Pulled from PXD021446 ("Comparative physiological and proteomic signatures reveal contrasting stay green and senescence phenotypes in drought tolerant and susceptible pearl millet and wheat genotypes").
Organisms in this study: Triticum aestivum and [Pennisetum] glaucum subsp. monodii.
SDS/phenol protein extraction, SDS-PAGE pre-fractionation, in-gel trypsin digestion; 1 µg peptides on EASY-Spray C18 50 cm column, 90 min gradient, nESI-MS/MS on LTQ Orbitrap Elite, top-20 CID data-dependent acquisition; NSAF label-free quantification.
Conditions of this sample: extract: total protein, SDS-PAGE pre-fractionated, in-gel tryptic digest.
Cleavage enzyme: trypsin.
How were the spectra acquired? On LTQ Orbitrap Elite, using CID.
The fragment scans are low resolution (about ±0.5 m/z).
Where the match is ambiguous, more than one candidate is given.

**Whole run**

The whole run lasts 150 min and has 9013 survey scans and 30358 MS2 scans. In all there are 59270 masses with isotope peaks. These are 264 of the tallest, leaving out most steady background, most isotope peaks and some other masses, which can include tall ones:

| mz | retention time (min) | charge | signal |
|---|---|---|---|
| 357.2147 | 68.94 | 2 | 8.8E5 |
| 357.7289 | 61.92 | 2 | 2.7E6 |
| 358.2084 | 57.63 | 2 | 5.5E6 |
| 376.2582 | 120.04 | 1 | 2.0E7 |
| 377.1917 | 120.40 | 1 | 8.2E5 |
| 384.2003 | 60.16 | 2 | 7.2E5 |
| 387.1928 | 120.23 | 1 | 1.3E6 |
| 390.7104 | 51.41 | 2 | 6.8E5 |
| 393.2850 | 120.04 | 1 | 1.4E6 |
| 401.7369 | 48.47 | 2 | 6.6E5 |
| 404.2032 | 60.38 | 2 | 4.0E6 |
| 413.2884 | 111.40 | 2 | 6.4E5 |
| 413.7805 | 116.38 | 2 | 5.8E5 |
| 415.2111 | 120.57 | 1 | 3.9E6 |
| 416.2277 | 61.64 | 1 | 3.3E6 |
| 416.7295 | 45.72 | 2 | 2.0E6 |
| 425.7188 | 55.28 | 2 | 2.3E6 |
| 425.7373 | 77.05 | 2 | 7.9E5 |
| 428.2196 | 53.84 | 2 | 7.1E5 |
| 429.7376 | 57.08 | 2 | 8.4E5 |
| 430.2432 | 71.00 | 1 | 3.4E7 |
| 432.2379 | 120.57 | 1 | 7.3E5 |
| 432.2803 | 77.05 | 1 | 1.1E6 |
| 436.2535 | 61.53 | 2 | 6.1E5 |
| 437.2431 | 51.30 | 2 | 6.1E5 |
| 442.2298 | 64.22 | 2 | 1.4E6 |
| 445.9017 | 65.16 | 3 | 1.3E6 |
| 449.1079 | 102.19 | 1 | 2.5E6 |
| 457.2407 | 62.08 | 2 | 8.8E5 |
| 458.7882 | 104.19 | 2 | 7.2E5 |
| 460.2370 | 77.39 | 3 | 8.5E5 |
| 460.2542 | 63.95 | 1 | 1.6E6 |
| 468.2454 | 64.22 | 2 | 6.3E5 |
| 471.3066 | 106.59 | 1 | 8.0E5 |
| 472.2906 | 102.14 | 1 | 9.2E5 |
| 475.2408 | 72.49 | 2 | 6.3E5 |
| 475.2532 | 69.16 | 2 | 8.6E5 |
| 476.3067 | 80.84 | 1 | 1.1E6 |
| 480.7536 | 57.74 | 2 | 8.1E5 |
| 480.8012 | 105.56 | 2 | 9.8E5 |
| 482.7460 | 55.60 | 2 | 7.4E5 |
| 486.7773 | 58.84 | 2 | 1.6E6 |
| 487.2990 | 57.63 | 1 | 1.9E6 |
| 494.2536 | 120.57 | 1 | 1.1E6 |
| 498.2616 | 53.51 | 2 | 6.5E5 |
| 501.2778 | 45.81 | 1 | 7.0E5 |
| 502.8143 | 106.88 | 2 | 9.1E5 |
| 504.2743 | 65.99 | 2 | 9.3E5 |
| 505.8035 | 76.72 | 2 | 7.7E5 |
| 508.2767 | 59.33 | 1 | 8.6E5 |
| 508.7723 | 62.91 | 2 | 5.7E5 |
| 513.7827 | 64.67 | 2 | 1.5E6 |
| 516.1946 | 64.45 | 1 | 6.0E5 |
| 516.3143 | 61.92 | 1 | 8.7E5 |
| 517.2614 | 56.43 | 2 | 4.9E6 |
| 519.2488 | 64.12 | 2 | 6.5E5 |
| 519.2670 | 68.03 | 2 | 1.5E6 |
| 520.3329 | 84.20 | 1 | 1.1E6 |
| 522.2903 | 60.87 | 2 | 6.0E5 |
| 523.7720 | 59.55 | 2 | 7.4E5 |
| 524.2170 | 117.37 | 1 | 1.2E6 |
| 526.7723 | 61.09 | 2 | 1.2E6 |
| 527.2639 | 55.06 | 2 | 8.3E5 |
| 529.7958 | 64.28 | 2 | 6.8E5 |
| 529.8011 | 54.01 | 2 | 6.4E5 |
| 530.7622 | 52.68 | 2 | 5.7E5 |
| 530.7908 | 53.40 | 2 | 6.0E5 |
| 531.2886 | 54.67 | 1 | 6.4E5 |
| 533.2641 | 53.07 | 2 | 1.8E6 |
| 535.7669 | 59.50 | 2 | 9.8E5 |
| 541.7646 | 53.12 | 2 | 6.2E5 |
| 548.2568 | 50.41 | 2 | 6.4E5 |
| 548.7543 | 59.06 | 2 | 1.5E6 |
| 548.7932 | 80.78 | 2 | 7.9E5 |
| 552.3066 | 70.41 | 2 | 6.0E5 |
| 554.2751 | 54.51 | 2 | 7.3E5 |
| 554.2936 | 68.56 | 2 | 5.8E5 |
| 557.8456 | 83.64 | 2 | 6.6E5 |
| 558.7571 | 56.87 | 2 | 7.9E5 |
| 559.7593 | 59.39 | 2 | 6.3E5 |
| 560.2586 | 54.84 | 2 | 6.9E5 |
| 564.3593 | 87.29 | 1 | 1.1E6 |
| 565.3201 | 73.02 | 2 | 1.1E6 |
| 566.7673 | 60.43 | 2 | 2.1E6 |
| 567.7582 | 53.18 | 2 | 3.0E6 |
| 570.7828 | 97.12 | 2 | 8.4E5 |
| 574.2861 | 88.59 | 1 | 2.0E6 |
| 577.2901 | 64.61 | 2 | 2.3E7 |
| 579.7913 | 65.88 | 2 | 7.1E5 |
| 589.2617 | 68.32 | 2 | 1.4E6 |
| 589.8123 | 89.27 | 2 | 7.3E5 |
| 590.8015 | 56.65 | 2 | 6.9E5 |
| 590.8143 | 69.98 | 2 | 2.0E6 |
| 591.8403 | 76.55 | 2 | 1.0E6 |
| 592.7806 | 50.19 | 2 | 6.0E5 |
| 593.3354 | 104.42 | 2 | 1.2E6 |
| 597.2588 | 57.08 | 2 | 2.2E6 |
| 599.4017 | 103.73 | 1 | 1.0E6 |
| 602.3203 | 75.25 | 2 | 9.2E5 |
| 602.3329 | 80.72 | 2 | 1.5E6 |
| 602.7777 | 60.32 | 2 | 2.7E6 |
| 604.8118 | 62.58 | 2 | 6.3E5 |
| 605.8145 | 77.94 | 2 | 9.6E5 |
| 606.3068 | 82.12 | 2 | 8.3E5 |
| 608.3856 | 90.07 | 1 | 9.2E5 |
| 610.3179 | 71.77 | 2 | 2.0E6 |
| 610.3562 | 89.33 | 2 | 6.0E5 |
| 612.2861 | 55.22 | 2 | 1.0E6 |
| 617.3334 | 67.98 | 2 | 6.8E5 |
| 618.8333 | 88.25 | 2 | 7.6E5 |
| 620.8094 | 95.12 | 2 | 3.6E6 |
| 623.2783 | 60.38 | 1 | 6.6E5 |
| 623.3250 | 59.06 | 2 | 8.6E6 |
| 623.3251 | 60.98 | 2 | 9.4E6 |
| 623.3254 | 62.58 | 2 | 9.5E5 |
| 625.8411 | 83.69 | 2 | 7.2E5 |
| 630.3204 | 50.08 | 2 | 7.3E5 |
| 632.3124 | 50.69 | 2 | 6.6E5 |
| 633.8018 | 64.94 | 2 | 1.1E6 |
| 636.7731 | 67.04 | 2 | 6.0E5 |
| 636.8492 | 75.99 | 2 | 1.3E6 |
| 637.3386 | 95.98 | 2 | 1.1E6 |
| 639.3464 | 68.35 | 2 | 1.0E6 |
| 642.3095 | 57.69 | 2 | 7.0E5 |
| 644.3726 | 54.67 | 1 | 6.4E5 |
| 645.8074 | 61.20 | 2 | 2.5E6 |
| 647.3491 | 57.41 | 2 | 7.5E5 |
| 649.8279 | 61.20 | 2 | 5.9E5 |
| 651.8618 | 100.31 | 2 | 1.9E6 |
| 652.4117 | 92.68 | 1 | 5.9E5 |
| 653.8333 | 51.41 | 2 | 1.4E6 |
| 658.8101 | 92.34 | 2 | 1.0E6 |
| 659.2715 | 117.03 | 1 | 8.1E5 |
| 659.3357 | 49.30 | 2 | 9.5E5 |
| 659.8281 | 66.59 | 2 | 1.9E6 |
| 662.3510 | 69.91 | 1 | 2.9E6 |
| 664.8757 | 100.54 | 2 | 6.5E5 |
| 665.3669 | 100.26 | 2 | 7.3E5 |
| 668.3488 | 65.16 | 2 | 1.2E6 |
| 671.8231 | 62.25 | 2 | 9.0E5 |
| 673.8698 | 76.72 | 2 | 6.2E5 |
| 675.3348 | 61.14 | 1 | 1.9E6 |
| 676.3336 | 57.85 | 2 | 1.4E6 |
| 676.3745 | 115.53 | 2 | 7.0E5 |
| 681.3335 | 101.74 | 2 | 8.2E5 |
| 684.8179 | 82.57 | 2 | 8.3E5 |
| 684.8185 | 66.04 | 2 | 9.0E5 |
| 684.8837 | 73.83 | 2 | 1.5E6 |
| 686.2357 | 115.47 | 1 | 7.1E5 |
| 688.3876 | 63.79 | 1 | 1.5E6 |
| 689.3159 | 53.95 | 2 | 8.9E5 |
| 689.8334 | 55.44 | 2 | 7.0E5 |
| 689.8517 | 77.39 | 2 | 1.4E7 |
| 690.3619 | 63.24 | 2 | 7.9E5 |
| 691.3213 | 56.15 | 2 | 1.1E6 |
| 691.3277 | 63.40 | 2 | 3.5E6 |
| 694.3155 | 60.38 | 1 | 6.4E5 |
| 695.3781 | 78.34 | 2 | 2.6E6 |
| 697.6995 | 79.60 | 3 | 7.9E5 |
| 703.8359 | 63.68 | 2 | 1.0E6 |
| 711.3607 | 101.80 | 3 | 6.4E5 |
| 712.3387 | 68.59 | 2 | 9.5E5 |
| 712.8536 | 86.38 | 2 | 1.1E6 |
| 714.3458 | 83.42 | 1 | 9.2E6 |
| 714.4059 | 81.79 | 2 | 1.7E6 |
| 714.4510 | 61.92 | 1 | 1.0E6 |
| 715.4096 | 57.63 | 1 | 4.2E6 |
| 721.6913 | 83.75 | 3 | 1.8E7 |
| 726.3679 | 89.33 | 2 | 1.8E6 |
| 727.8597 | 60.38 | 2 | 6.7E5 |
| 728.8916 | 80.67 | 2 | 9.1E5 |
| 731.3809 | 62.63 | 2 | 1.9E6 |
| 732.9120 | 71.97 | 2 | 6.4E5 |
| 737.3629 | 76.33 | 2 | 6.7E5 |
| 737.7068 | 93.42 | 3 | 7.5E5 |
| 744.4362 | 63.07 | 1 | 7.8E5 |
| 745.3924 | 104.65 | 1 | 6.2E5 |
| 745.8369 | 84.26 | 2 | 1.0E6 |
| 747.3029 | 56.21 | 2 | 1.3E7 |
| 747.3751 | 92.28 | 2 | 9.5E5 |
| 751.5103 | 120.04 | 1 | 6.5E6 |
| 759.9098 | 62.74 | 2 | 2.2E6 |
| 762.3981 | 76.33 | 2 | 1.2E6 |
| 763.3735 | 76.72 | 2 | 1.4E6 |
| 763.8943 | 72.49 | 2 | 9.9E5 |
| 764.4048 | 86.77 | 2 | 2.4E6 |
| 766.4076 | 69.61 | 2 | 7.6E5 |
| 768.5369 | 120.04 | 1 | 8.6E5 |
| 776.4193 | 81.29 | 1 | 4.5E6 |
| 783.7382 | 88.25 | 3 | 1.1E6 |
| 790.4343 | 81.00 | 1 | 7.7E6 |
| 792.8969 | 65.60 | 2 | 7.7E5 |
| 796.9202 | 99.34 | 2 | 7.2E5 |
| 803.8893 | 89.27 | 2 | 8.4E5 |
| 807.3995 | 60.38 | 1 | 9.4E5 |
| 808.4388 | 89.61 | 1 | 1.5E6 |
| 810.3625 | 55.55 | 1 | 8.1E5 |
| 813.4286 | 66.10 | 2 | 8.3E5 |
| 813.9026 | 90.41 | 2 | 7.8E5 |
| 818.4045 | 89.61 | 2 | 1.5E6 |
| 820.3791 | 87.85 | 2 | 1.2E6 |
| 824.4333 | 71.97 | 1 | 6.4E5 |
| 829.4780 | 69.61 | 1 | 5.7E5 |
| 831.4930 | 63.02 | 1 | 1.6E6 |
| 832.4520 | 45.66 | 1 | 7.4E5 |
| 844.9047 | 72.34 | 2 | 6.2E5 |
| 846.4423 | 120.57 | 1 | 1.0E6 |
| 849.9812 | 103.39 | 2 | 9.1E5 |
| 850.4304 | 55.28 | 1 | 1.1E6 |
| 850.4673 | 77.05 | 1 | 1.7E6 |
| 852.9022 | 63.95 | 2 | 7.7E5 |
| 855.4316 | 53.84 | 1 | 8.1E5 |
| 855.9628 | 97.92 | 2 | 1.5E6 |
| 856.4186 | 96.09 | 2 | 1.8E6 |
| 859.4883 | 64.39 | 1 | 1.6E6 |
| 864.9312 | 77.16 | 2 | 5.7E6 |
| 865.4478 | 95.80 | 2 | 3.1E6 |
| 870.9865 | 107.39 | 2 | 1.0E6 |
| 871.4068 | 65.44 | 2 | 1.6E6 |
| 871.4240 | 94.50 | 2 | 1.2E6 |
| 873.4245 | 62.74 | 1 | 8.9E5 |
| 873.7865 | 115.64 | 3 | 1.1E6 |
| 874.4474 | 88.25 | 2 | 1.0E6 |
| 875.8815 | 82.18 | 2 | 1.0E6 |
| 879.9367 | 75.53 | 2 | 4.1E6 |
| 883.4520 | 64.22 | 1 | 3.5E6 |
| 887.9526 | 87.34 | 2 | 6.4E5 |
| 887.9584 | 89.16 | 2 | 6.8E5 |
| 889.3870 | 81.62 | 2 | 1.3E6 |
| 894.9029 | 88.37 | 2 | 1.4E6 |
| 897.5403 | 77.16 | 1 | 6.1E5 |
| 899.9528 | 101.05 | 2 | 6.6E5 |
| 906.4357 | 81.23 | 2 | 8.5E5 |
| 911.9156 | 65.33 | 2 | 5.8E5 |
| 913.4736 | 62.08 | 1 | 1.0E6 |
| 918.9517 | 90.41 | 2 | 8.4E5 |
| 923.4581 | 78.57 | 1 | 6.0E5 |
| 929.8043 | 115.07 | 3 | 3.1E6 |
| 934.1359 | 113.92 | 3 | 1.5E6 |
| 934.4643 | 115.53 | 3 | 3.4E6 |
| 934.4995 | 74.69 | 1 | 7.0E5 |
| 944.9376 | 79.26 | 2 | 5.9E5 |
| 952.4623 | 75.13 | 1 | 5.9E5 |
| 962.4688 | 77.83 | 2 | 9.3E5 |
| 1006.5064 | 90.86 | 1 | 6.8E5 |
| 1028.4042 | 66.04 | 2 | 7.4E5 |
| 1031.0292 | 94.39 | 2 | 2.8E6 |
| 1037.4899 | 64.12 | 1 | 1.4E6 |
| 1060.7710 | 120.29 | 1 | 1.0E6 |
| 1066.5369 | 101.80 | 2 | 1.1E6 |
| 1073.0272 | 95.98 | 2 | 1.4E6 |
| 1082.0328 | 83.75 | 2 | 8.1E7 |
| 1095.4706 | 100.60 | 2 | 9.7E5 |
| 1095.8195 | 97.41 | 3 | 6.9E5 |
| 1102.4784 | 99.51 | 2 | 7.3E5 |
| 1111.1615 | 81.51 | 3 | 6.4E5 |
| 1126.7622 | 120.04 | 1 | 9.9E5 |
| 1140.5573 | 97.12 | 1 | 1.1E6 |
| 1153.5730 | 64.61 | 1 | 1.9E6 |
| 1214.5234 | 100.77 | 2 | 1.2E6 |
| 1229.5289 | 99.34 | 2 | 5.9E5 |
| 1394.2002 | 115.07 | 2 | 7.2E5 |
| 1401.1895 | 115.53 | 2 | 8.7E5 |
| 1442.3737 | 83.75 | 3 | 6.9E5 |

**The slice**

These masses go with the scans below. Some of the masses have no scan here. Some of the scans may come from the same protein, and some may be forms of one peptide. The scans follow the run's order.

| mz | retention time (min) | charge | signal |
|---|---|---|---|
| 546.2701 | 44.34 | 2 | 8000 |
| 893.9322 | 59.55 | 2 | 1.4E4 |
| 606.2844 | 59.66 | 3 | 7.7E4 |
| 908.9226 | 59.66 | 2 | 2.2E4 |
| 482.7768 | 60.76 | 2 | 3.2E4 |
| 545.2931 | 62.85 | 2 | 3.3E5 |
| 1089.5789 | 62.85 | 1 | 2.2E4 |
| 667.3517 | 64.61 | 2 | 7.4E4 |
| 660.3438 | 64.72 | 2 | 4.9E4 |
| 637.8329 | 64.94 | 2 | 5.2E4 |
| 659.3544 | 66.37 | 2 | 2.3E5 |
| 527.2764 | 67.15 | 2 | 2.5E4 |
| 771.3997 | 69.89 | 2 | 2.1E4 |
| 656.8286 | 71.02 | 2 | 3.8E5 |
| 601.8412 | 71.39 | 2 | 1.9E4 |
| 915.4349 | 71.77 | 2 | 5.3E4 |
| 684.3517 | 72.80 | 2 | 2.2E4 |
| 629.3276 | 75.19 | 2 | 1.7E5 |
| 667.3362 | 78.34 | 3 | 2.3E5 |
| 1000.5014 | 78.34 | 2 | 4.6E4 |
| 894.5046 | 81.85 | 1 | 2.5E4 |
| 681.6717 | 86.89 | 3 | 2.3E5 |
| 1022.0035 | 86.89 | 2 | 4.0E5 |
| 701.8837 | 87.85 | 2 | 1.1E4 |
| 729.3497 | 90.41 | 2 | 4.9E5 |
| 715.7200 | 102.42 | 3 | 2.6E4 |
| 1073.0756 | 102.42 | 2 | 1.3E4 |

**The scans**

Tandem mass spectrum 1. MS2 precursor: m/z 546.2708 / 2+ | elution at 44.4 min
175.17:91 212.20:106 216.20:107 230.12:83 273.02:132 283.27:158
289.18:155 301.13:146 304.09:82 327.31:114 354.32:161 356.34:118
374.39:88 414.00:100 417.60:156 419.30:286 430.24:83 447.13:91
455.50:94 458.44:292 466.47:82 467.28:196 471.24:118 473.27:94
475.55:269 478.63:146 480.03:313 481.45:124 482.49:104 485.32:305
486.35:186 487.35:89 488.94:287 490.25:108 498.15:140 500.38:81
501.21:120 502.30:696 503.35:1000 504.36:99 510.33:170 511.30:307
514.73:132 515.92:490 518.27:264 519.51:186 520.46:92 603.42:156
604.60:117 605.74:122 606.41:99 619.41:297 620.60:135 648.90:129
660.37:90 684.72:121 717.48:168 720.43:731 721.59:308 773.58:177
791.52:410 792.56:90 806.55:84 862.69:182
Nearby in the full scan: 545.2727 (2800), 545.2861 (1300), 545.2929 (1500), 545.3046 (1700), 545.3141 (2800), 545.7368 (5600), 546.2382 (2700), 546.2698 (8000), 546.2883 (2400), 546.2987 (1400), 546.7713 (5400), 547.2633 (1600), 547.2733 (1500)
Interpreted peaks: 175.17 y1, 419.30 y3, 518.27 y4, 619.41 y5, 720.43 y6, 791.52 y7, 230.12 b3, 473.27 b6, 500.38 y4-H2O, 212.20 b3-H2O, 283.27 b4-H2O, 354.32 b5-H2O, 620.60 y5 isotope, 721.59 y6 isotope, 792.56 y7 isotope
What it could be:
- ASAAATTVEDR (prob. 99%)
Source protein: VIP1 protein (TRAES_3BF026500160CFD_c1, A0A077S237, Triticum aestivum)

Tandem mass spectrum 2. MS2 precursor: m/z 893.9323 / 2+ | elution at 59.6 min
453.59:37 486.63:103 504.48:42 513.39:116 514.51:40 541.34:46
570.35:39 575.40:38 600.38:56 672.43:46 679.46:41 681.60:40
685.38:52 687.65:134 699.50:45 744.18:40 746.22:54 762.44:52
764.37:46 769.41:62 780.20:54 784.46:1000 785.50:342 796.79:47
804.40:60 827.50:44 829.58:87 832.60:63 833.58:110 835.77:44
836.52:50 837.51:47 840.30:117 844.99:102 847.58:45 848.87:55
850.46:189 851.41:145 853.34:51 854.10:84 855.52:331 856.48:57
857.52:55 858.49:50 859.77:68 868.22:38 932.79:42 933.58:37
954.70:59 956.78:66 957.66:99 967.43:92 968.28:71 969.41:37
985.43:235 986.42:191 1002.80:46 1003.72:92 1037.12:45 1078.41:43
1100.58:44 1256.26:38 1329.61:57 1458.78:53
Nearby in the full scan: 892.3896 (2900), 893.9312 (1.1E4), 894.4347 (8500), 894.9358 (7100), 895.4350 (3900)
Interpreted peaks: 513.39 y5, 600.38 y6, 687.65 y7, 784.46 y8, 855.52 y9, 956.78 y10, 1458.78 y15, 1003.72 b11, 1100.58 b12, 699.50 b8-H2O, 985.43 b11-H2O, 514.51 y5 isotope, 785.50 y8 isotope, 856.48 y9 isotope
What it could be:
- AGTVEDSGNTAPSSPAGLR (prob. 99%)
Source protein: CASP-like protein (LOC123144270, A0A3B5Y1A6, Triticum aestivum)

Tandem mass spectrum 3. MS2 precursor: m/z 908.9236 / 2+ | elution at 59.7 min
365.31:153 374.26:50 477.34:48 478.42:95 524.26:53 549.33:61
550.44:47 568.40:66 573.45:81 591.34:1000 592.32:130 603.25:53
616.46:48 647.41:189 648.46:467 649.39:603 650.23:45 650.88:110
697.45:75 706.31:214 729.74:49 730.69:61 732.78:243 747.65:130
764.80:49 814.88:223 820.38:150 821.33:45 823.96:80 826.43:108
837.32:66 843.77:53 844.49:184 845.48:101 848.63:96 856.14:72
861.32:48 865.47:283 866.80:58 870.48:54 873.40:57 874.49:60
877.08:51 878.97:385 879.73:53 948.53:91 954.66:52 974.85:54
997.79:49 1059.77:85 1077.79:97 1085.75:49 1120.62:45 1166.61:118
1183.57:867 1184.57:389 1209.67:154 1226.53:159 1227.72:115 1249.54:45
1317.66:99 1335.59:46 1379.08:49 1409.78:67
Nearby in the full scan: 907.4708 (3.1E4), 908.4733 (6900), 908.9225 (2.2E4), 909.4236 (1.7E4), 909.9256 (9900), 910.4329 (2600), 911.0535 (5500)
Interpreted peaks: 365.31 y3, 591.34 y5, 706.31 y6, 820.38 y7, 1120.62 y9, 1249.54 y10, 568.40 b4, 697.45 b5, 826.43 b6, 1226.53 b9, 477.34 y4-NH3, 592.32 y5 isotope, 821.33 y7 isotope, 1227.72 b9 isotope
What it could be:
- FYKEEEK[+43.0058]NDPEFAK (prob. 90%)
Source protein: Phosphoglycerate kinase, cytosolic (P12783, Triticum aestivum)

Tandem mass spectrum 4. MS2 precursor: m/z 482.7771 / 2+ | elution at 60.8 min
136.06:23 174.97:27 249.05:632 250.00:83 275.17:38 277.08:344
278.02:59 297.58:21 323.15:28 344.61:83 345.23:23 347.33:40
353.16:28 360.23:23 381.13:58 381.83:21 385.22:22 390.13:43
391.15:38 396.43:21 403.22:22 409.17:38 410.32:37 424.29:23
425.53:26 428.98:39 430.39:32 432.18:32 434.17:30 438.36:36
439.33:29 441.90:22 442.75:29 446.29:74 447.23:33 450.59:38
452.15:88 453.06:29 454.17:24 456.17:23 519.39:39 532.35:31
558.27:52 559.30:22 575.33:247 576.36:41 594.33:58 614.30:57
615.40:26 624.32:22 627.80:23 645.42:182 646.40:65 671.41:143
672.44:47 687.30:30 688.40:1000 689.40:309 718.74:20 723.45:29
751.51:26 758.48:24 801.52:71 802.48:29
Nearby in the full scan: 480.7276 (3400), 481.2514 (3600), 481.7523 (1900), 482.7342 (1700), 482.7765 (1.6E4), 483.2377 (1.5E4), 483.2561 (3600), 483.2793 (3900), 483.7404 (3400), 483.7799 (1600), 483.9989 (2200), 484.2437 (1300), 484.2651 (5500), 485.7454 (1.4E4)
Interpreted peaks: 275.17 y3, 446.29 y4, 575.33 y5, 688.40 y6, 344.61 y6++, 277.08 b2, 519.39 b4, 558.27 y5-NH3, 671.41 y6-NH3, 249.05 a2, 559.30 y5-NH3 isotope, 576.36 y5 isotope, 689.40 y6 isotope
What it could be:
- YLLEK[+43.0058]GAK (prob. 85%)
- YLLEKGAK[+43.0058] (prob. 5%)
These differ only in where the modification sits.
Source protein: Phosphoglycerate kinase, cytosolic (P12783, Triticum aestivum)

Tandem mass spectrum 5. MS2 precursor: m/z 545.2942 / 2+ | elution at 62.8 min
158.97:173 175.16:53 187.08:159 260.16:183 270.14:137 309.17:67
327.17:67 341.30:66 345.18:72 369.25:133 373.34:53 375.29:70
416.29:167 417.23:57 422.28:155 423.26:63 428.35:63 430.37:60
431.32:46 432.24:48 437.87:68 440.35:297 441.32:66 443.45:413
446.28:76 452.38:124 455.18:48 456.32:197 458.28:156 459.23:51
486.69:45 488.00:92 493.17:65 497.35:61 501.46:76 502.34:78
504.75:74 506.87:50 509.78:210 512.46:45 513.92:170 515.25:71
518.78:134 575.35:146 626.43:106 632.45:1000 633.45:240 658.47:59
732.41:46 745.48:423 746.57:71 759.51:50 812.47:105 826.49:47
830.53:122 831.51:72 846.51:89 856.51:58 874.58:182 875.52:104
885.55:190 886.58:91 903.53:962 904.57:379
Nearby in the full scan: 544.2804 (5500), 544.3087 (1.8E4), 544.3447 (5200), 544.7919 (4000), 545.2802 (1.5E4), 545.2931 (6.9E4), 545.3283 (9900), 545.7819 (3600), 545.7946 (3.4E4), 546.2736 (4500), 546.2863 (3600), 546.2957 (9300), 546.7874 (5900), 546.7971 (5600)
Interpreted peaks: 260.16 y2, 375.29 y3, 446.28 y4, 575.35 y5, 632.45 y6, 745.48 y7, 373.34 y7++, 846.51 y8, 903.53 y9, 452.38 y9++, 187.08 b2, 345.18 b4, 458.28 b5, 515.25 b6, 830.53 b9, 428.35 y4-H2O, 885.55 y9-H2O, 443.45 y9-H2O++, 327.17 b4-H2O, 440.35 b5-H2O, 497.35 b6-H2O, 626.43 b7-H2O, 812.47 b9-H2O, 441.32 b5-H2O isotope, 459.23 b5 isotope, 633.45 y6 isotope, 746.57 y7 isotope, 831.51 b9 isotope, 886.58 y9-H2O isotope, 904.57 y9 isotope
What it could be:
- SVGTLGEADLK (prob. 99%)
Source protein: Phosphoglycerate kinase, cytosolic (P12783, Triticum aestivum)

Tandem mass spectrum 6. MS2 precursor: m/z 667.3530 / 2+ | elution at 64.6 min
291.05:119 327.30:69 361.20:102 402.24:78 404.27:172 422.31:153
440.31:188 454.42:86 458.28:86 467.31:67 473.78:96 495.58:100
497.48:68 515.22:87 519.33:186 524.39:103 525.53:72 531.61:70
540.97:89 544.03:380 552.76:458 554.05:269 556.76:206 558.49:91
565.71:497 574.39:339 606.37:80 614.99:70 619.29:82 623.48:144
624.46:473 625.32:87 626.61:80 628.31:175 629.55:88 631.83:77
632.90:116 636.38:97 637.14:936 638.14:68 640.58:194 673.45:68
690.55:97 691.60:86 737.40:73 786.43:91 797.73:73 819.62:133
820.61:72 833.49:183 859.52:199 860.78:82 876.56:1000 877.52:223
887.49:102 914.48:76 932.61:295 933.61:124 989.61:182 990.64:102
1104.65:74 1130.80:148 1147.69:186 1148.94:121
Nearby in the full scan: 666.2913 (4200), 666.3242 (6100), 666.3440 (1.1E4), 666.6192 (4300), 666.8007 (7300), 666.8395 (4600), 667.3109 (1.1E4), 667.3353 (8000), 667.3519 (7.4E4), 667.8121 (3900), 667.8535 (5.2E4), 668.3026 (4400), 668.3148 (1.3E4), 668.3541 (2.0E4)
Interpreted peaks: 404.27 y4, 519.33 y5, 690.55 y6, 819.62 y7, 876.56 y8, 989.61 y9, 495.58 y9++, 1147.69 y11, 574.39 y11++, 458.28 b5, 515.22 b6, 673.45 y6-NH3, 859.52 y8-NH3, 614.99 y12-H2O++, 327.30 b4-H2O, 440.31 b5-H2O, 497.48 b6-H2O, 820.61 y7 isotope, 877.52 y8 isotope, 990.64 y9 isotope
What it could be:
- SVGTLGEK[+43.0058]DLSGK (prob. 90%)
Source protein: a variant or close relative of Phosphoglycerate kinase, cytosolic (P12783, Triticum aestivum)

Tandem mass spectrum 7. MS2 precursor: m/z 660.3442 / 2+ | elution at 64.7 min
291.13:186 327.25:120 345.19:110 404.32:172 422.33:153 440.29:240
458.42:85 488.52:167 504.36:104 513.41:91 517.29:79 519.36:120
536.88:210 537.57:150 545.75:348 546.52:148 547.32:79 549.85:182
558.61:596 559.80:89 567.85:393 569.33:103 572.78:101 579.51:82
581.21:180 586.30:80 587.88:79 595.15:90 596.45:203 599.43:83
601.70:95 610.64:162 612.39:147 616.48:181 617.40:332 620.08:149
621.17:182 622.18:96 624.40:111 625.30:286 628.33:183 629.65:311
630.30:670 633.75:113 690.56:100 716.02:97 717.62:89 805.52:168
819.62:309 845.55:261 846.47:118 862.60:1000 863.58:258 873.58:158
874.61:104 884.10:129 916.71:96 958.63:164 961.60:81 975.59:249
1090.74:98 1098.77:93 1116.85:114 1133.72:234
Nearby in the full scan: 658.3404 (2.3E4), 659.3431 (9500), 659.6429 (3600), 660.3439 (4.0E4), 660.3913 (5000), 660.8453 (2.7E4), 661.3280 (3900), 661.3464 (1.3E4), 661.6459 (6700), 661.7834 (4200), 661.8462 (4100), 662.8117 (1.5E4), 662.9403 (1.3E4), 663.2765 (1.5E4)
Interpreted peaks: 291.13 y3, 404.32 y4, 519.36 y5, 690.56 y6, 805.52 y7, 862.60 y8, 975.59 y9, 488.52 y9++, 1133.72 y11, 345.19 b4, 458.42 b5, 630.30 b7, 916.71 b9, 327.25 b4-H2O, 440.29 b5-H2O, 612.39 b7-H2O, 558.61 y11-H2O++ or b11++, 863.58 y8 isotope
What it could be:
- SVGTLGDK[+43.0058]DLSGK (prob. 90%)
Source protein: a variant or close relative of Phosphoglycerate kinase, cytosolic (P12783, Triticum aestivum)

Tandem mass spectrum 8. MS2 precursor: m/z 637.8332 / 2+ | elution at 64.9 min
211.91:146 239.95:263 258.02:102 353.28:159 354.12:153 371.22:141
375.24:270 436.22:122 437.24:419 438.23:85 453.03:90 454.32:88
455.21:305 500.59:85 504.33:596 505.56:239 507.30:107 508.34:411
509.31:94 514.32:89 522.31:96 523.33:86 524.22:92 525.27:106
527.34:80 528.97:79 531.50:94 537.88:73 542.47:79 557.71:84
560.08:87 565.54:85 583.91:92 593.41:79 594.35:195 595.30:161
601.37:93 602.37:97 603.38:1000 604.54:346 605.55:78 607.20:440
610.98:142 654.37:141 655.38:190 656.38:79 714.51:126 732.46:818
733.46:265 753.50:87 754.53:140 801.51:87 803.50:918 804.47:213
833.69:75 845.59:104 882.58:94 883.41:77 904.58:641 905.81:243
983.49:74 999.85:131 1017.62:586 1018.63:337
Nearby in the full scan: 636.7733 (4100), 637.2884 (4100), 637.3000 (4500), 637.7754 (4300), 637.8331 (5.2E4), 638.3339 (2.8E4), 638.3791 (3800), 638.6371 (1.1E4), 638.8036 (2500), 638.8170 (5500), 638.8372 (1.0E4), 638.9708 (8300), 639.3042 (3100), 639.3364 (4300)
Interpreted peaks: 375.24 y3, 504.33 y4, 603.38 y5, 732.46 y6, 803.50 y7, 904.58 y8, 453.03 y8++, 1017.62 y9, 258.02 b2, 371.22 b3, 353.28 b3-H2O, 454.32 b4-H2O, 455.21 b4-NH3, 525.27 b5-H2O, 654.37 b6-H2O, 655.38 b6-NH3, 753.50 b7-H2O, 983.49 b9-H2O, 604.54 y5 isotope, 656.38 b6-NH3 isotope, 733.46 y6 isotope, 804.47 y7 isotope, 1018.63 y9 isotope
What it could be:
- QELTAEVETVR (prob. 99%)
Source protein: VIP1 protein (TRAES_3BF026500160CFD_c1, A0A077S237, Triticum aestivum)

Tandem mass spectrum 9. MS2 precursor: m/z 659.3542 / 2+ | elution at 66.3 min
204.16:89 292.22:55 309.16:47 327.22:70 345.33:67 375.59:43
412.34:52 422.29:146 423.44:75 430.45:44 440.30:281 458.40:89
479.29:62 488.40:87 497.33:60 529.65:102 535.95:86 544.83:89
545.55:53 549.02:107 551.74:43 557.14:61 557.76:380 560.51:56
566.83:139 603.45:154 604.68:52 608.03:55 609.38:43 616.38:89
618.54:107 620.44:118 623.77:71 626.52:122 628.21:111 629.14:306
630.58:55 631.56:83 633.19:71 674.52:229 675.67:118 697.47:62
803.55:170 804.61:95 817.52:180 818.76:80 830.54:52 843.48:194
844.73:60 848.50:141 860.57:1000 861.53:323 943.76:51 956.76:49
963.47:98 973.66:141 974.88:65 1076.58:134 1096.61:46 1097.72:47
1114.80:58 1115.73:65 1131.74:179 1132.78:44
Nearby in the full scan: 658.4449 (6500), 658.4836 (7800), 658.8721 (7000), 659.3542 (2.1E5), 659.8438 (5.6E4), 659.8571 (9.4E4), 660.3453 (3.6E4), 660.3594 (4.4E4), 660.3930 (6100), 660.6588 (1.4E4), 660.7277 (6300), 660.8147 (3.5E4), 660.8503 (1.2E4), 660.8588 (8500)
Compared with scan 5, the neutral mass is about 228.12 Da heavier. The peaks in common include scan 5's b4, b5 and b9. Shifted by that mass: that scan's y2 to 488.40 (y4 here), y3 to 603.45 (y5 here), y4 to 674.52 (y6 here), y5 to 803.55 (y7 here), y6 to 860.57 (y8 here).
Interpreted peaks: 204.16 y2, 488.40 y4, 603.45 y5, 674.52 y6, 803.55 y7, 860.57 y8, 973.66 y9, 1131.74 y11, 345.33 b4, 458.40 b5, 830.54 b9, 843.48 y8-NH3, 327.22 b4-H2O, 440.30 b5-H2O, 497.33 b6-H2O, 697.47 b8-H2O, 1096.61 b11-H2O, 1097.72 b11-NH3, 430.45 a5, 557.76 b11++ or y11-H2O++, 675.67 y6 isotope, 804.61 y7 isotope, 861.53 y8 isotope, 1132.78 y11 isotope
What it could be:
- SVGTLGEADLK[+43.0058]GK (prob. 90%)
Source protein: Phosphoglycerate kinase, cytosolic (P12783, Triticum aestivum)

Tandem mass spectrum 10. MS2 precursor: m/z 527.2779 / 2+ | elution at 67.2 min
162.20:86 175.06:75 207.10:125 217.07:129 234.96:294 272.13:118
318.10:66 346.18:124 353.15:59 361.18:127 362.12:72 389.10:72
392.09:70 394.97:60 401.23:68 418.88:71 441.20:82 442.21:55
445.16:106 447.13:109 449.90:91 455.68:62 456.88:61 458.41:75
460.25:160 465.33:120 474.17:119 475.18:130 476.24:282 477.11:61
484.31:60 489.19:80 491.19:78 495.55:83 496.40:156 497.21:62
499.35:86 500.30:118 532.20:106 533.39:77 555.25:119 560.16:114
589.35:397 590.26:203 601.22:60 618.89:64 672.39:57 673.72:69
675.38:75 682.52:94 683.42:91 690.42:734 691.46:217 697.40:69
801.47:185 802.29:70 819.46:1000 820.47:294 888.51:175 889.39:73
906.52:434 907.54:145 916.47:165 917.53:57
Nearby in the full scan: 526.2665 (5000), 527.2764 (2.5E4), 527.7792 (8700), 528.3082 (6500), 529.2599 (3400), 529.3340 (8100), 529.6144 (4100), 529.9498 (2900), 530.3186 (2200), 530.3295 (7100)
Interpreted peaks: 361.18 y3, 476.24 y4, 589.35 y5, 690.42 y6, 819.46 y7, 906.52 y8, 465.33 b4, 458.41 y4-H2O, 672.39 y6-H2O, 801.47 y7-H2O, 888.51 y8-H2O, 217.07 b2-H2O, 346.18 b3-H2O, 447.13 b4-H2O, 675.38 b6-H2O, 207.10 a2, 477.11 y4 isotope, 590.26 y5 isotope, 691.46 y6 isotope, 802.29 y7-H2O isotope, 820.47 y7 isotope
What it could be:
- FSETLDTIK (prob. 99%)
Source protein: a variant or close relative of Phosphoglycerate kinase, cytosolic (P12783, Triticum aestivum)

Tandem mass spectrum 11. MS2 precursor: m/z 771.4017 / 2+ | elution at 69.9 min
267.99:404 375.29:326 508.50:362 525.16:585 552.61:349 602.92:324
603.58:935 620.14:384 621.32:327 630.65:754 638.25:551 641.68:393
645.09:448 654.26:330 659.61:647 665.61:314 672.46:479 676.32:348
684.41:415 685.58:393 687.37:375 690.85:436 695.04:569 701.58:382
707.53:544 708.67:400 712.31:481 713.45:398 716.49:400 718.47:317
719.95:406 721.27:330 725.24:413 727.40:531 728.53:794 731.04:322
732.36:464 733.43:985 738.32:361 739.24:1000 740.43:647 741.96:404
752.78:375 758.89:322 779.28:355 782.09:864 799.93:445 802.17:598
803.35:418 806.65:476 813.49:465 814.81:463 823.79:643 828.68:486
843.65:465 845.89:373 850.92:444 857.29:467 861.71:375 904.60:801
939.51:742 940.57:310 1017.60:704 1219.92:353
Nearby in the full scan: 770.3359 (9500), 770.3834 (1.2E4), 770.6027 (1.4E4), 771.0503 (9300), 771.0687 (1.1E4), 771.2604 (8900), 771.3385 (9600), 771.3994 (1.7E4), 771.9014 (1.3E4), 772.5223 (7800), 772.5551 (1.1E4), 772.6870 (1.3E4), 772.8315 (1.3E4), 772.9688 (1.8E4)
Relative to scan 8, the neutral mass is about 267.14 Da heavier. Shared peaks include that scan's y3, y5, y6, y8 and y9. Shifted by that mass: scan 8's b2 to 525.16 (b4 here).
Interpreted peaks: 375.29 y3, 603.58 y5, 732.36 y6, 904.60 y8, 1017.60 y9, 267.99 b2, 525.16 b4, 939.51 b8, 940.57 b8 isotope
What it could be:
- [-17.0265]-QRQELTAEVETVR (prob. 99%)
Source protein: VIP1 protein (TRAES_3BF026500160CFD_c1, A0A077S237, Triticum aestivum)

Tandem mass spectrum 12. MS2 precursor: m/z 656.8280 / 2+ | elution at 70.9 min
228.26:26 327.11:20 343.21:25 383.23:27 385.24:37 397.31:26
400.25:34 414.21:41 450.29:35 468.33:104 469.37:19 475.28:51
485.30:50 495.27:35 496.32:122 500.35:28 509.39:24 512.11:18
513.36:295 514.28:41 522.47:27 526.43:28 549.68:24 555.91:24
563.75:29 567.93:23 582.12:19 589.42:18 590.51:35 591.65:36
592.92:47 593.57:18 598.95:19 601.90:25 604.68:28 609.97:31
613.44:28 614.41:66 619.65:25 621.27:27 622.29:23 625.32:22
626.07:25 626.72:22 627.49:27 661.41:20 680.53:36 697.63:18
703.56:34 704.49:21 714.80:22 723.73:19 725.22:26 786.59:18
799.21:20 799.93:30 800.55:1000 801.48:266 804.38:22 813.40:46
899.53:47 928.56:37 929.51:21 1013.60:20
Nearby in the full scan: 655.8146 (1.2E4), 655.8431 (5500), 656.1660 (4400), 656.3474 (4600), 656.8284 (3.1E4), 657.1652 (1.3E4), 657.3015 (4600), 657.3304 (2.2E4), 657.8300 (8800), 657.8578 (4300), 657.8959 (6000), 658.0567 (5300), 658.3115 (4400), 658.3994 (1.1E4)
Interpreted peaks: 475.28 y4, 590.51 y5, 800.55 y7, 899.53 y8, 414.21 b4, 513.36 b5, 397.31 b4-NH3, 495.27 b5-H2O, 496.32 b5-NH3, 485.30 a5, 514.28 b5 isotope, 801.48 y7 isotope
What it could be:
- ADLNVPLDDGQR (prob. 99%)
Source protein: a variant or close relative of Phosphoglycerate kinase, cytosolic (P12783, Triticum aestivum)

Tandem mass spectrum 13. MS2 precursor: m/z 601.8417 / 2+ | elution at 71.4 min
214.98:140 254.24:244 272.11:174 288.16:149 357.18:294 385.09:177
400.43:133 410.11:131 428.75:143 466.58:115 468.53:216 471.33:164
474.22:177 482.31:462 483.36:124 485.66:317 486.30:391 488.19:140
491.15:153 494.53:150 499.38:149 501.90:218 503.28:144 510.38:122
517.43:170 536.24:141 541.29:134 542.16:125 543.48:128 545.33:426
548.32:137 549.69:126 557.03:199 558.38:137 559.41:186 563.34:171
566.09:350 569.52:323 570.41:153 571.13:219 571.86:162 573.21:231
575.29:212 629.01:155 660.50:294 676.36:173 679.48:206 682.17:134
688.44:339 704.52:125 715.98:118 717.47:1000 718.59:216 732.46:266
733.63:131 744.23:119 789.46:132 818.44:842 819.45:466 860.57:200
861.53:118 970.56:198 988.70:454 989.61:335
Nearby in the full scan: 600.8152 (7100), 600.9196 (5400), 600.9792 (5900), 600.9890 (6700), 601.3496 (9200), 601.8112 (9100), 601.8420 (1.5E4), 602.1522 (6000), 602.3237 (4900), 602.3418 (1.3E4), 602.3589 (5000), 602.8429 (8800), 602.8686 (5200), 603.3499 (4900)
Interpreted peaks: 288.16 y2, 474.22 y4, 573.21 y5, 660.50 y6, 717.47 y7, 818.44 y8, 466.58 y9++, 988.70 y10, 545.33 y11++, 272.11 b3, 385.09 b4, 486.30 b5, 543.48 b6, 254.24 b3-H2O, 718.59 y7 isotope, 819.45 y8 isotope, 989.61 y10 isotope
What it could be:
- ITGLTGSVDAIR (prob. 99%)
Source protein: Thioredoxin domain-containing protein (CFC21_071445, A0A9R1KT27, Triticum aestivum)

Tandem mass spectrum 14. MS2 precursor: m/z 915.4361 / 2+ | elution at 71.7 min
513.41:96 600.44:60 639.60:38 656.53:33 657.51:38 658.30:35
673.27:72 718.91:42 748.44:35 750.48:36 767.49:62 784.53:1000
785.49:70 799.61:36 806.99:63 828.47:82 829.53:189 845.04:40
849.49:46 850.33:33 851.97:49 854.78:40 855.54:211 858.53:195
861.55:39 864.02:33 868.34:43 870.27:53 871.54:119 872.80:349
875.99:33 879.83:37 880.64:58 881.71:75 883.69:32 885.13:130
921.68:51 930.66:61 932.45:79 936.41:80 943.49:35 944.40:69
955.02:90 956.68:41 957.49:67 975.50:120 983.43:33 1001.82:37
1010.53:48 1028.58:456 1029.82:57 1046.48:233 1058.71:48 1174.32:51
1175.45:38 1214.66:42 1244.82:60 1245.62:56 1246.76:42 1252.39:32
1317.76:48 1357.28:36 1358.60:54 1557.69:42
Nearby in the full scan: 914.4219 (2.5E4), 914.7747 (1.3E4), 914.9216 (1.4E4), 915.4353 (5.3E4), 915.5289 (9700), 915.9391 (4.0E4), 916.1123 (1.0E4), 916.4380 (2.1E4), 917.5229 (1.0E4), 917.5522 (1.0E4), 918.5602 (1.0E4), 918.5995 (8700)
Against scan 2, this peptide measures about 43.01 Da heavier. Shared peaks include scan 2's y5, y6, y8, y9 and y10. Shifted by that mass: scan 2's b11 to 1046.48.
Interpreted peaks: 513.41 y5, 600.44 y6, 784.53 y8, 855.54 y9, 956.68 y10, 1214.66 y13, 858.53 y18++, 975.50 b10, 1046.48 b11, 1317.76 b14, 767.49 y8-NH3, 957.49 b10-H2O, 1028.58 b11-H2O, 785.49 y8 isotope
What it could be:
- [+43.0058]-AGTVEDSGNTAPSSPAGLR (prob. 85%)
- other (prob. 15%)
Source protein: CASP-like protein (LOC123144270, A0A3B5Y1A6, Triticum aestivum)

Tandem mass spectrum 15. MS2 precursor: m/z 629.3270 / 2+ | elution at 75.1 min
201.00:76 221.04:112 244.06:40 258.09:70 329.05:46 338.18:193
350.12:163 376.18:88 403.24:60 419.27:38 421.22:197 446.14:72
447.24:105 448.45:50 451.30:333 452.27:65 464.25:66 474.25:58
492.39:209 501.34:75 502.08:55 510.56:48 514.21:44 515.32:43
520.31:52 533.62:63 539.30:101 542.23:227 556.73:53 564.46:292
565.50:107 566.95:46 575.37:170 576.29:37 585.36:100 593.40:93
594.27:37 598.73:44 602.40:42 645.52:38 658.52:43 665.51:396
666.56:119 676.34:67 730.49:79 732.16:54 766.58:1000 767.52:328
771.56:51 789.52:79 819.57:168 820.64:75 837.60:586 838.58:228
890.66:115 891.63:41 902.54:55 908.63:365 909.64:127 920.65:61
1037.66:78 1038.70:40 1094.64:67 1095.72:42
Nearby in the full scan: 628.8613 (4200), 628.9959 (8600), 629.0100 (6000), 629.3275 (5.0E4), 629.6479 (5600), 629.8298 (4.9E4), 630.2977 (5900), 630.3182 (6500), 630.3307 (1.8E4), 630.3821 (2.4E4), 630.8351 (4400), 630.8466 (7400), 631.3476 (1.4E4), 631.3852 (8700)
Interpreted peaks: 338.18 y2, 451.30 y3, 564.46 y4, 665.51 y5, 766.58 y6, 837.60 y7, 908.63 y8, 1037.66 y9, 1094.64 y10, 350.12 b3, 421.22 b4, 492.39 b5, 593.40 b6, 920.65 b9, 819.57 y7-H2O, 890.66 y8-H2O, 403.24 b4-H2O, 474.25 b5-H2O, 575.37 b6-H2O, 676.34 b7-H2O, 789.52 b8-H2O, 902.54 b9-H2O, 452.27 y3 isotope, 565.50 y4 isotope, 576.29 b6-H2O isotope, 594.27 b6 isotope, 666.56 y5 isotope, 767.52 y6 isotope, 838.58 y7 isotope, 909.64 y8 isotope, 1038.70 y9 isotope, 1095.72 y10 isotope
What it could be:
- YGEAATTLLYR (prob. 99%)
Source protein: Water stress and hypersensitive response domain-containing protein (LOC123171270, A0A3B5ZXH9, Triticum aestivum)

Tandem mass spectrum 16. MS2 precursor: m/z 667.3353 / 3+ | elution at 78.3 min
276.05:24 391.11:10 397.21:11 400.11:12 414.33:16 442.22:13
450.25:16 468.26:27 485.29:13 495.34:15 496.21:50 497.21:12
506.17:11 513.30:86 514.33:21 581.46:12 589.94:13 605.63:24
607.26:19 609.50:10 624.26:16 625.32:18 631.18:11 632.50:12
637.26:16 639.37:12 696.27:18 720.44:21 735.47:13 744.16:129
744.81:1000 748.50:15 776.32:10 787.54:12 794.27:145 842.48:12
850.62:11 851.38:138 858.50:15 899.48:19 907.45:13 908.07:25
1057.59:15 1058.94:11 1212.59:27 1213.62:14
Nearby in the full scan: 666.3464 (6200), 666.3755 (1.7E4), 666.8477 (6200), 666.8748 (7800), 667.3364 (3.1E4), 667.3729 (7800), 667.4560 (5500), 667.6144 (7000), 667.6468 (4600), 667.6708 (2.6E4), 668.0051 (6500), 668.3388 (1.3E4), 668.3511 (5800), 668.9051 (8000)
Interpreted peaks: 276.05 y2, 720.44 y6, 744.81 y13++, 794.27 y14++, 851.38 y15++, 605.63 y16+++, 513.30 b5, 496.21 b5-NH3, 468.26 b9-H2O++, 497.21 b5-NH3 isotope, 514.33 b5 isotope
What it could be:
- ADLNVPLDDAQKITDDTR (prob. 99%)
Source protein: Phosphoglycerate kinase, cytosolic (P12783, Triticum aestivum)

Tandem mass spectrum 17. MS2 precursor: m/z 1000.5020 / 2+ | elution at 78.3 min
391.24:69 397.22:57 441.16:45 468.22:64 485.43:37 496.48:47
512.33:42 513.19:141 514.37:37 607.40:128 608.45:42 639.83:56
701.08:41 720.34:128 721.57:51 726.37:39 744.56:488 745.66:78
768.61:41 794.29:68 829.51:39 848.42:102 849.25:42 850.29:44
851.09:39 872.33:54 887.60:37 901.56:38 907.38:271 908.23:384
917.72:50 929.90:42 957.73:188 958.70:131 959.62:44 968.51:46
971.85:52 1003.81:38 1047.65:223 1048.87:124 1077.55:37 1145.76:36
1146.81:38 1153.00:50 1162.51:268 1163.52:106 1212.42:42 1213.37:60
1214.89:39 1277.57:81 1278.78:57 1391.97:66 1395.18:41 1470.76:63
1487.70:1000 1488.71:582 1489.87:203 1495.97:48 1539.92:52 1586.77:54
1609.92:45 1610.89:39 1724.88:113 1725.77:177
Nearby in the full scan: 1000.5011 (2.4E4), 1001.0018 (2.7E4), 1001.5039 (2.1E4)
Same neutral mass as scan 16, at another charge and at about the same time. Recurring here: that scan's b5, y6 and y13++.
Interpreted peaks: 391.24 y3, 607.40 y5, 720.34 y6, 848.42 y7, 1047.65 y9, 1162.51 y10, 1277.57 y11, 1487.70 y13, 744.56 y13++, 1586.77 y14, 907.38 y16++, 513.19 b5, 1609.92 b15, 1724.88 b16, 1470.76 y13-NH3, 397.22 b4-NH3, 514.37 b5 isotope, 608.45 y5 isotope, 849.25 y7 isotope, 1163.52 y10 isotope, 1488.71 y13 isotope, 1610.89 b15 isotope
What it could be:
- ADLNVPLDDAQKITDDTR (prob. 99%)
Source protein: Phosphoglycerate kinase, cytosolic (P12783, Triticum aestivum)

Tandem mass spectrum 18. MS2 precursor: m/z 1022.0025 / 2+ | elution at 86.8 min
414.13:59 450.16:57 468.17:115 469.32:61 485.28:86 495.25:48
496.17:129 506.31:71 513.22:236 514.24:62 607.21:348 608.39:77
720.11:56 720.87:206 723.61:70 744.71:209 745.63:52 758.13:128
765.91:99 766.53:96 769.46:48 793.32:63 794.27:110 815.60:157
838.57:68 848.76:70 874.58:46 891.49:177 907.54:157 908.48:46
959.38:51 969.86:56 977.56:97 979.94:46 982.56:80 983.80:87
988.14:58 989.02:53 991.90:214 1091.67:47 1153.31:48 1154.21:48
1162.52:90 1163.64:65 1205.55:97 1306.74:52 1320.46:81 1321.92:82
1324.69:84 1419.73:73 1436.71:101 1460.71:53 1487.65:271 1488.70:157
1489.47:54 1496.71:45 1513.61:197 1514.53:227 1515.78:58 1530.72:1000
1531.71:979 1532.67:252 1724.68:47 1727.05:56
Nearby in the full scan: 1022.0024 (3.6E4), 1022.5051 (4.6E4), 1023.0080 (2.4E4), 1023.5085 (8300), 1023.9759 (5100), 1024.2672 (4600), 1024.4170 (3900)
Interpreted peaks: 506.31 y4, 607.21 y5, 891.49 y7, 1205.55 y10, 1320.46 y11, 1530.72 y13, 765.91 y13++, 815.60 y14++, 414.13 b4, 513.22 b5, 838.57 b8, 1436.71 b13, 769.46 b14++, 1513.61 y13-NH3, 977.56 y17-H2O++, 495.25 b5-H2O, 496.17 b5-NH3, 1306.74 b12-NH3, 1419.73 b13-NH3, 485.28 a5, 514.24 b5 isotope, 608.39 y5 isotope, 1514.53 y13-NH3 isotope, 1531.71 y13 isotope
What it could be:
- ADLNVPLDDAQK[+43.0058]ITDDTR (prob. 40%)
- other (prob. 60%)
Source protein: Phosphoglycerate kinase, cytosolic (P12783, Triticum aestivum), if the peptide is right

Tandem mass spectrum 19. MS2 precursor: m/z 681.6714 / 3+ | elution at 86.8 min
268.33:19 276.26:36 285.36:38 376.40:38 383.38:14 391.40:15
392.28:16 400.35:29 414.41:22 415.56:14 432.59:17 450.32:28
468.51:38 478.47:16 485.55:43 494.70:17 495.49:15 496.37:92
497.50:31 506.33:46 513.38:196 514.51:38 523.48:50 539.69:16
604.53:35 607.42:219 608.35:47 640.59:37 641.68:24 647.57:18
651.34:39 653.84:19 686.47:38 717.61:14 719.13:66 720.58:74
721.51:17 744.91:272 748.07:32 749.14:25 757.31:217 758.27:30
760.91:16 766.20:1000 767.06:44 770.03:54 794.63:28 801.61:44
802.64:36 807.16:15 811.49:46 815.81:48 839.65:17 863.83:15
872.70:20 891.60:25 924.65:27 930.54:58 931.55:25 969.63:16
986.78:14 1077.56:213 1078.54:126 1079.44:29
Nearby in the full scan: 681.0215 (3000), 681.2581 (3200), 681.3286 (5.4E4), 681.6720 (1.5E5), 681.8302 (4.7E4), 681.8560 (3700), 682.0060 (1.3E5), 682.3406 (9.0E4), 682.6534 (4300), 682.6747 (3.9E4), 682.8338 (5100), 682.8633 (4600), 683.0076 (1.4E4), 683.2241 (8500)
Relative to scan 17, the neutral mass is about 43.00 Da heavier. Recurring here: scan 17's b5, y5 and y6. Shifted by that mass, divided by the ion's charge: that scan's y7 to 891.60, y13++ to 766.20.
Interpreted peaks: 276.26 y2, 506.33 y4, 607.42 y5, 720.58 y6, 891.60 y7, 766.20 y13++, 815.81 y14++, 872.70 y15++, 414.41 b4, 513.38 b5, 719.13 b13++, 496.37 b5-NH3, 757.31 y13-H2O++ or y13-NH3++, 497.50 b5-NH3 isotope, 514.51 b5 isotope, 608.35 y5 isotope, 721.51 y6 isotope
What it could be:
- ADLNVPLDDAQK[+43.0058]ITDDTR (prob. 90%)
Source protein: Phosphoglycerate kinase, cytosolic (P12783, Triticum aestivum)

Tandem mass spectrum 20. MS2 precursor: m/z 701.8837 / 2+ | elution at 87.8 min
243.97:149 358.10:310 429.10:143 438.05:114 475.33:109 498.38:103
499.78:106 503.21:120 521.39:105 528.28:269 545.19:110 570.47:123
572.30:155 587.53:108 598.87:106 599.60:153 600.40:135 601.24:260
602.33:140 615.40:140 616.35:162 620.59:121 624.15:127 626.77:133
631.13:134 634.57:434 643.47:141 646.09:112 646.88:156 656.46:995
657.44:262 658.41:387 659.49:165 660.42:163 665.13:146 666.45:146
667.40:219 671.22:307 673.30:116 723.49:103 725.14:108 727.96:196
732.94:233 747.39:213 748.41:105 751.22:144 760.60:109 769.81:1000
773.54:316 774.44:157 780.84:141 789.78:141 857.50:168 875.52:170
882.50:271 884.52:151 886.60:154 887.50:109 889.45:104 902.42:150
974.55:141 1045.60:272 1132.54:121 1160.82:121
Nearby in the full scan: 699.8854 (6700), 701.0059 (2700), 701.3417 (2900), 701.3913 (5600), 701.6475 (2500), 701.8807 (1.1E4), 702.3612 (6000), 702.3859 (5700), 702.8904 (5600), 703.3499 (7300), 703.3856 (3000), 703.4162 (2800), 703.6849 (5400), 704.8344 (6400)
Interpreted peaks: 243.97 y2, 429.10 y4, 528.28 y5, 656.46 y7, 769.81 y8, 882.50 y9, 1160.82 y11, 521.39 b4, 634.57 b5, 747.39 b6, 875.52 b8, 974.55 b9, 503.21 b4-H2O, 616.35 b5-H2O, 857.50 b8-H2O, 358.10 b3 or y3, 1045.60 y10 or b10, 657.44 y7 isotope, 748.41 b6 isotope
What it could be:
- ELDYLIGAVANPK (prob. 99%)
Source protein: a variant or close relative of Phosphoglycerate kinase, cytosolic (P12783, Triticum aestivum)

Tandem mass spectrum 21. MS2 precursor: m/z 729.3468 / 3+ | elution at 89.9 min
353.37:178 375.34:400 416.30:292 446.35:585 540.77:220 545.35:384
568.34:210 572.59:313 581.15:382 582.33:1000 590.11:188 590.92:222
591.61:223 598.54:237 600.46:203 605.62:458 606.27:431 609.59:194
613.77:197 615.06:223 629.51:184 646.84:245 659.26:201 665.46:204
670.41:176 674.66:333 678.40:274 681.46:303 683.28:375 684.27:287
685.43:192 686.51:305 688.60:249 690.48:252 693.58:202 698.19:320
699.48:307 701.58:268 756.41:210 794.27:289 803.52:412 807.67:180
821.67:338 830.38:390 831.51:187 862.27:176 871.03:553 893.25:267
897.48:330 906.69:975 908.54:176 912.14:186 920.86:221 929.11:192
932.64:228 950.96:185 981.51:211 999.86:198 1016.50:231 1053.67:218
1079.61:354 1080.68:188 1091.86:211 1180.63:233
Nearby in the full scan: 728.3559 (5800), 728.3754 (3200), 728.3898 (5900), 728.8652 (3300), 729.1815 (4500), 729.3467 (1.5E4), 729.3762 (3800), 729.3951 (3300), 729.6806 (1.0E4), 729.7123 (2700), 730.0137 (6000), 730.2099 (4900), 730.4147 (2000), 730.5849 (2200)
Interpreted peaks: 375.34 y3, 446.35 y4, 545.35 y5, 803.52 y7, 932.64 y8, 674.66 y13++, 807.67 y15++, 929.11 y18++, 981.51 b10, 821.67 b16++, 871.03 b17++, 906.69 b18++, 897.48 b18-H2O++
What it could be:
- DDVATAEHAAATTEEEVASLR (prob. 99%)
Source protein: VIP1 protein (TRAES_3BF026500160CFD_c1, A0A077S237, Triticum aestivum)

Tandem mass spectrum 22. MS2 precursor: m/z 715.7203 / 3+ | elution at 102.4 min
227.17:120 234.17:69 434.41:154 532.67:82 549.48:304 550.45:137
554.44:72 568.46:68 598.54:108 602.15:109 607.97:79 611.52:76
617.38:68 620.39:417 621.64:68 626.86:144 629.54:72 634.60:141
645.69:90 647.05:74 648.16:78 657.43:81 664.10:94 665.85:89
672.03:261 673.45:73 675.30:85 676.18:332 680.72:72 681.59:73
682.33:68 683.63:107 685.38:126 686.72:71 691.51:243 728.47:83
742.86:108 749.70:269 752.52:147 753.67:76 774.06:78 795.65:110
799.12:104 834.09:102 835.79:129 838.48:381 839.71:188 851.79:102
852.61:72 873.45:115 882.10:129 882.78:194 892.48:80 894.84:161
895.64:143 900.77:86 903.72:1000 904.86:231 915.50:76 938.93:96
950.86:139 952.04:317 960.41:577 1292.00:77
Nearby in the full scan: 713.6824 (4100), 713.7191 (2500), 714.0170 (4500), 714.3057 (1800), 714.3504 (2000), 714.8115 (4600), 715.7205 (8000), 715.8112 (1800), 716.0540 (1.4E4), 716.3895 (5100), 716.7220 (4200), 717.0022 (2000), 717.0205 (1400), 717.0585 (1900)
Interpreted peaks: 234.17 y2, 434.41 y4, 549.48 y5, 620.39 y6, 691.51 y7, 838.48 y8, 598.54 y11++, 648.16 y12++, 903.72 y17++, 960.41 y18++, 227.17 b2, 752.52 b7, 851.79 b8, 950.86 b9, 799.12 b15++, 892.48 b17++, 673.45 y7-H2O, 795.65 y15-H2O++, 645.69 b12-H2O++, 550.45 y5 isotope, 753.67 b7 isotope, 852.61 b8 isotope
What it could be:
- LLLPTDVVVADK[+43.0058]FAADAESK (prob. 85%)
- other (prob. 15%)
Source protein: Phosphoglycerate kinase, cytosolic (P12783, Triticum aestivum)

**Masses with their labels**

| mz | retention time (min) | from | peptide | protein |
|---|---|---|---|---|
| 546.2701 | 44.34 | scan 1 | ASAAATTVEDR | VIP1 protein (A0A077S237) |
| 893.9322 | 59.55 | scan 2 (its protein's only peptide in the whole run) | AGTVEDSGNTAPSSPAGLR | CASP-like protein (A0A3B5Y1A6) (rests on one peptide) |
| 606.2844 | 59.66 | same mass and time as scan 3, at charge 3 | FYKEEEK[+43.0058]NDPEFAK | Phosphoglycerate kinase, cytosolic (P12783) |
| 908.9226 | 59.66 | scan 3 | FYKEEEK[+43.0058]NDPEFAK | Phosphoglycerate kinase, cytosolic (P12783) |
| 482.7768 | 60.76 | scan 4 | YLLEK[+43.0058]GAK (site uncertain) | Phosphoglycerate kinase, cytosolic (P12783) |
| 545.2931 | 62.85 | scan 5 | SVGTLGEADLK | Phosphoglycerate kinase, cytosolic (P12783) |
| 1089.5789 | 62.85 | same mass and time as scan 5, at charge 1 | SVGTLGEADLK | Phosphoglycerate kinase, cytosolic (P12783) |
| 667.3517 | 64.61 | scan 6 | SVGTLGEK[+43.0058]DLSGK | a variant or close relative of Phosphoglycerate kinase, cytosolic (P12783) |
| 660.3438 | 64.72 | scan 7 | SVGTLGDK[+43.0058]DLSGK | a variant or close relative of Phosphoglycerate kinase, cytosolic (P12783) |
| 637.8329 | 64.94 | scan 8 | QELTAEVETVR | VIP1 protein (A0A077S237) |
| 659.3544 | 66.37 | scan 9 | SVGTLGEADLK[+43.0058]GK | Phosphoglycerate kinase, cytosolic (P12783) |
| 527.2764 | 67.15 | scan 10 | FSETLDTIK | a variant or close relative of Phosphoglycerate kinase, cytosolic (P12783) |
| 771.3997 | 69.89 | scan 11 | [-17.0265]-QRQELTAEVETVR | VIP1 protein (A0A077S237) |
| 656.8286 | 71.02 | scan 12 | ADLNVPLDDGQR | a variant or close relative of Phosphoglycerate kinase, cytosolic (P12783) |
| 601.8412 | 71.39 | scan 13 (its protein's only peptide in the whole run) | ITGLTGSVDAIR | Thioredoxin domain-containing protein (A0A9R1KT27) (rests on one peptide) |
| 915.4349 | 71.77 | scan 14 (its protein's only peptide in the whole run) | [+43.0058]-AGTVEDSGNTAPSSPAGLR | CASP-like protein (A0A3B5Y1A6) (rests on one peptide) |
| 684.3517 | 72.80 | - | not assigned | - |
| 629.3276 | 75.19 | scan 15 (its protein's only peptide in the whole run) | YGEAATTLLYR | Water stress and hypersensitive response domain-containing protein (A0A3B5ZXH9) (rests on one peptide) |
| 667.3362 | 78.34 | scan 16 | ADLNVPLDDAQKITDDTR | Phosphoglycerate kinase, cytosolic (P12783) |
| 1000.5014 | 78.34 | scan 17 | ADLNVPLDDAQKITDDTR | Phosphoglycerate kinase, cytosolic (P12783) |
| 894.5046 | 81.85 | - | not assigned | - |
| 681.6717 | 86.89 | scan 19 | ADLNVPLDDAQK[+43.0058]ITDDTR | Phosphoglycerate kinase, cytosolic (P12783) |
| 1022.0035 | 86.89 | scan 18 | ADLNVPLDDAQK[+43.0058]ITDDTR (only a guess) | Phosphoglycerate kinase, cytosolic (P12783), if the peptide is right |
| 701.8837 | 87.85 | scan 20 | ELDYLIGAVANPK | a variant or close relative of Phosphoglycerate kinase, cytosolic (P12783) |
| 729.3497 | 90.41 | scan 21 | DDVATAEHAAATTEEEVASLR | VIP1 protein (A0A077S237) |
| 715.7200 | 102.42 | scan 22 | LLLPTDVVVADK[+43.0058]FAADAESK | Phosphoglycerate kinase, cytosolic (P12783) |
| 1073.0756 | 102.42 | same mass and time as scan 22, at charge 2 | LLLPTDVVVADK[+43.0058]FAADAESK | Phosphoglycerate kinase, cytosolic (P12783) |

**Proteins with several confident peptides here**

- Scans 1, 8, 11 and 21: 4 peptides of VIP1 protein (TRAES_3BF026500160CFD_c1, A0A077S237, Triticum aestivum). These scans cover residues 94-114, 137-149 and 164-174 of its 216 residues.
- Scans 3, 4, 5, 6, 7, 9, 10, 12, 16, 17, 19, 20 and 22: 11 peptides of Phosphoglycerate kinase, cytosolic (P12783, Triticum aestivum) or of its close relatives. Scan 18 may belong here too.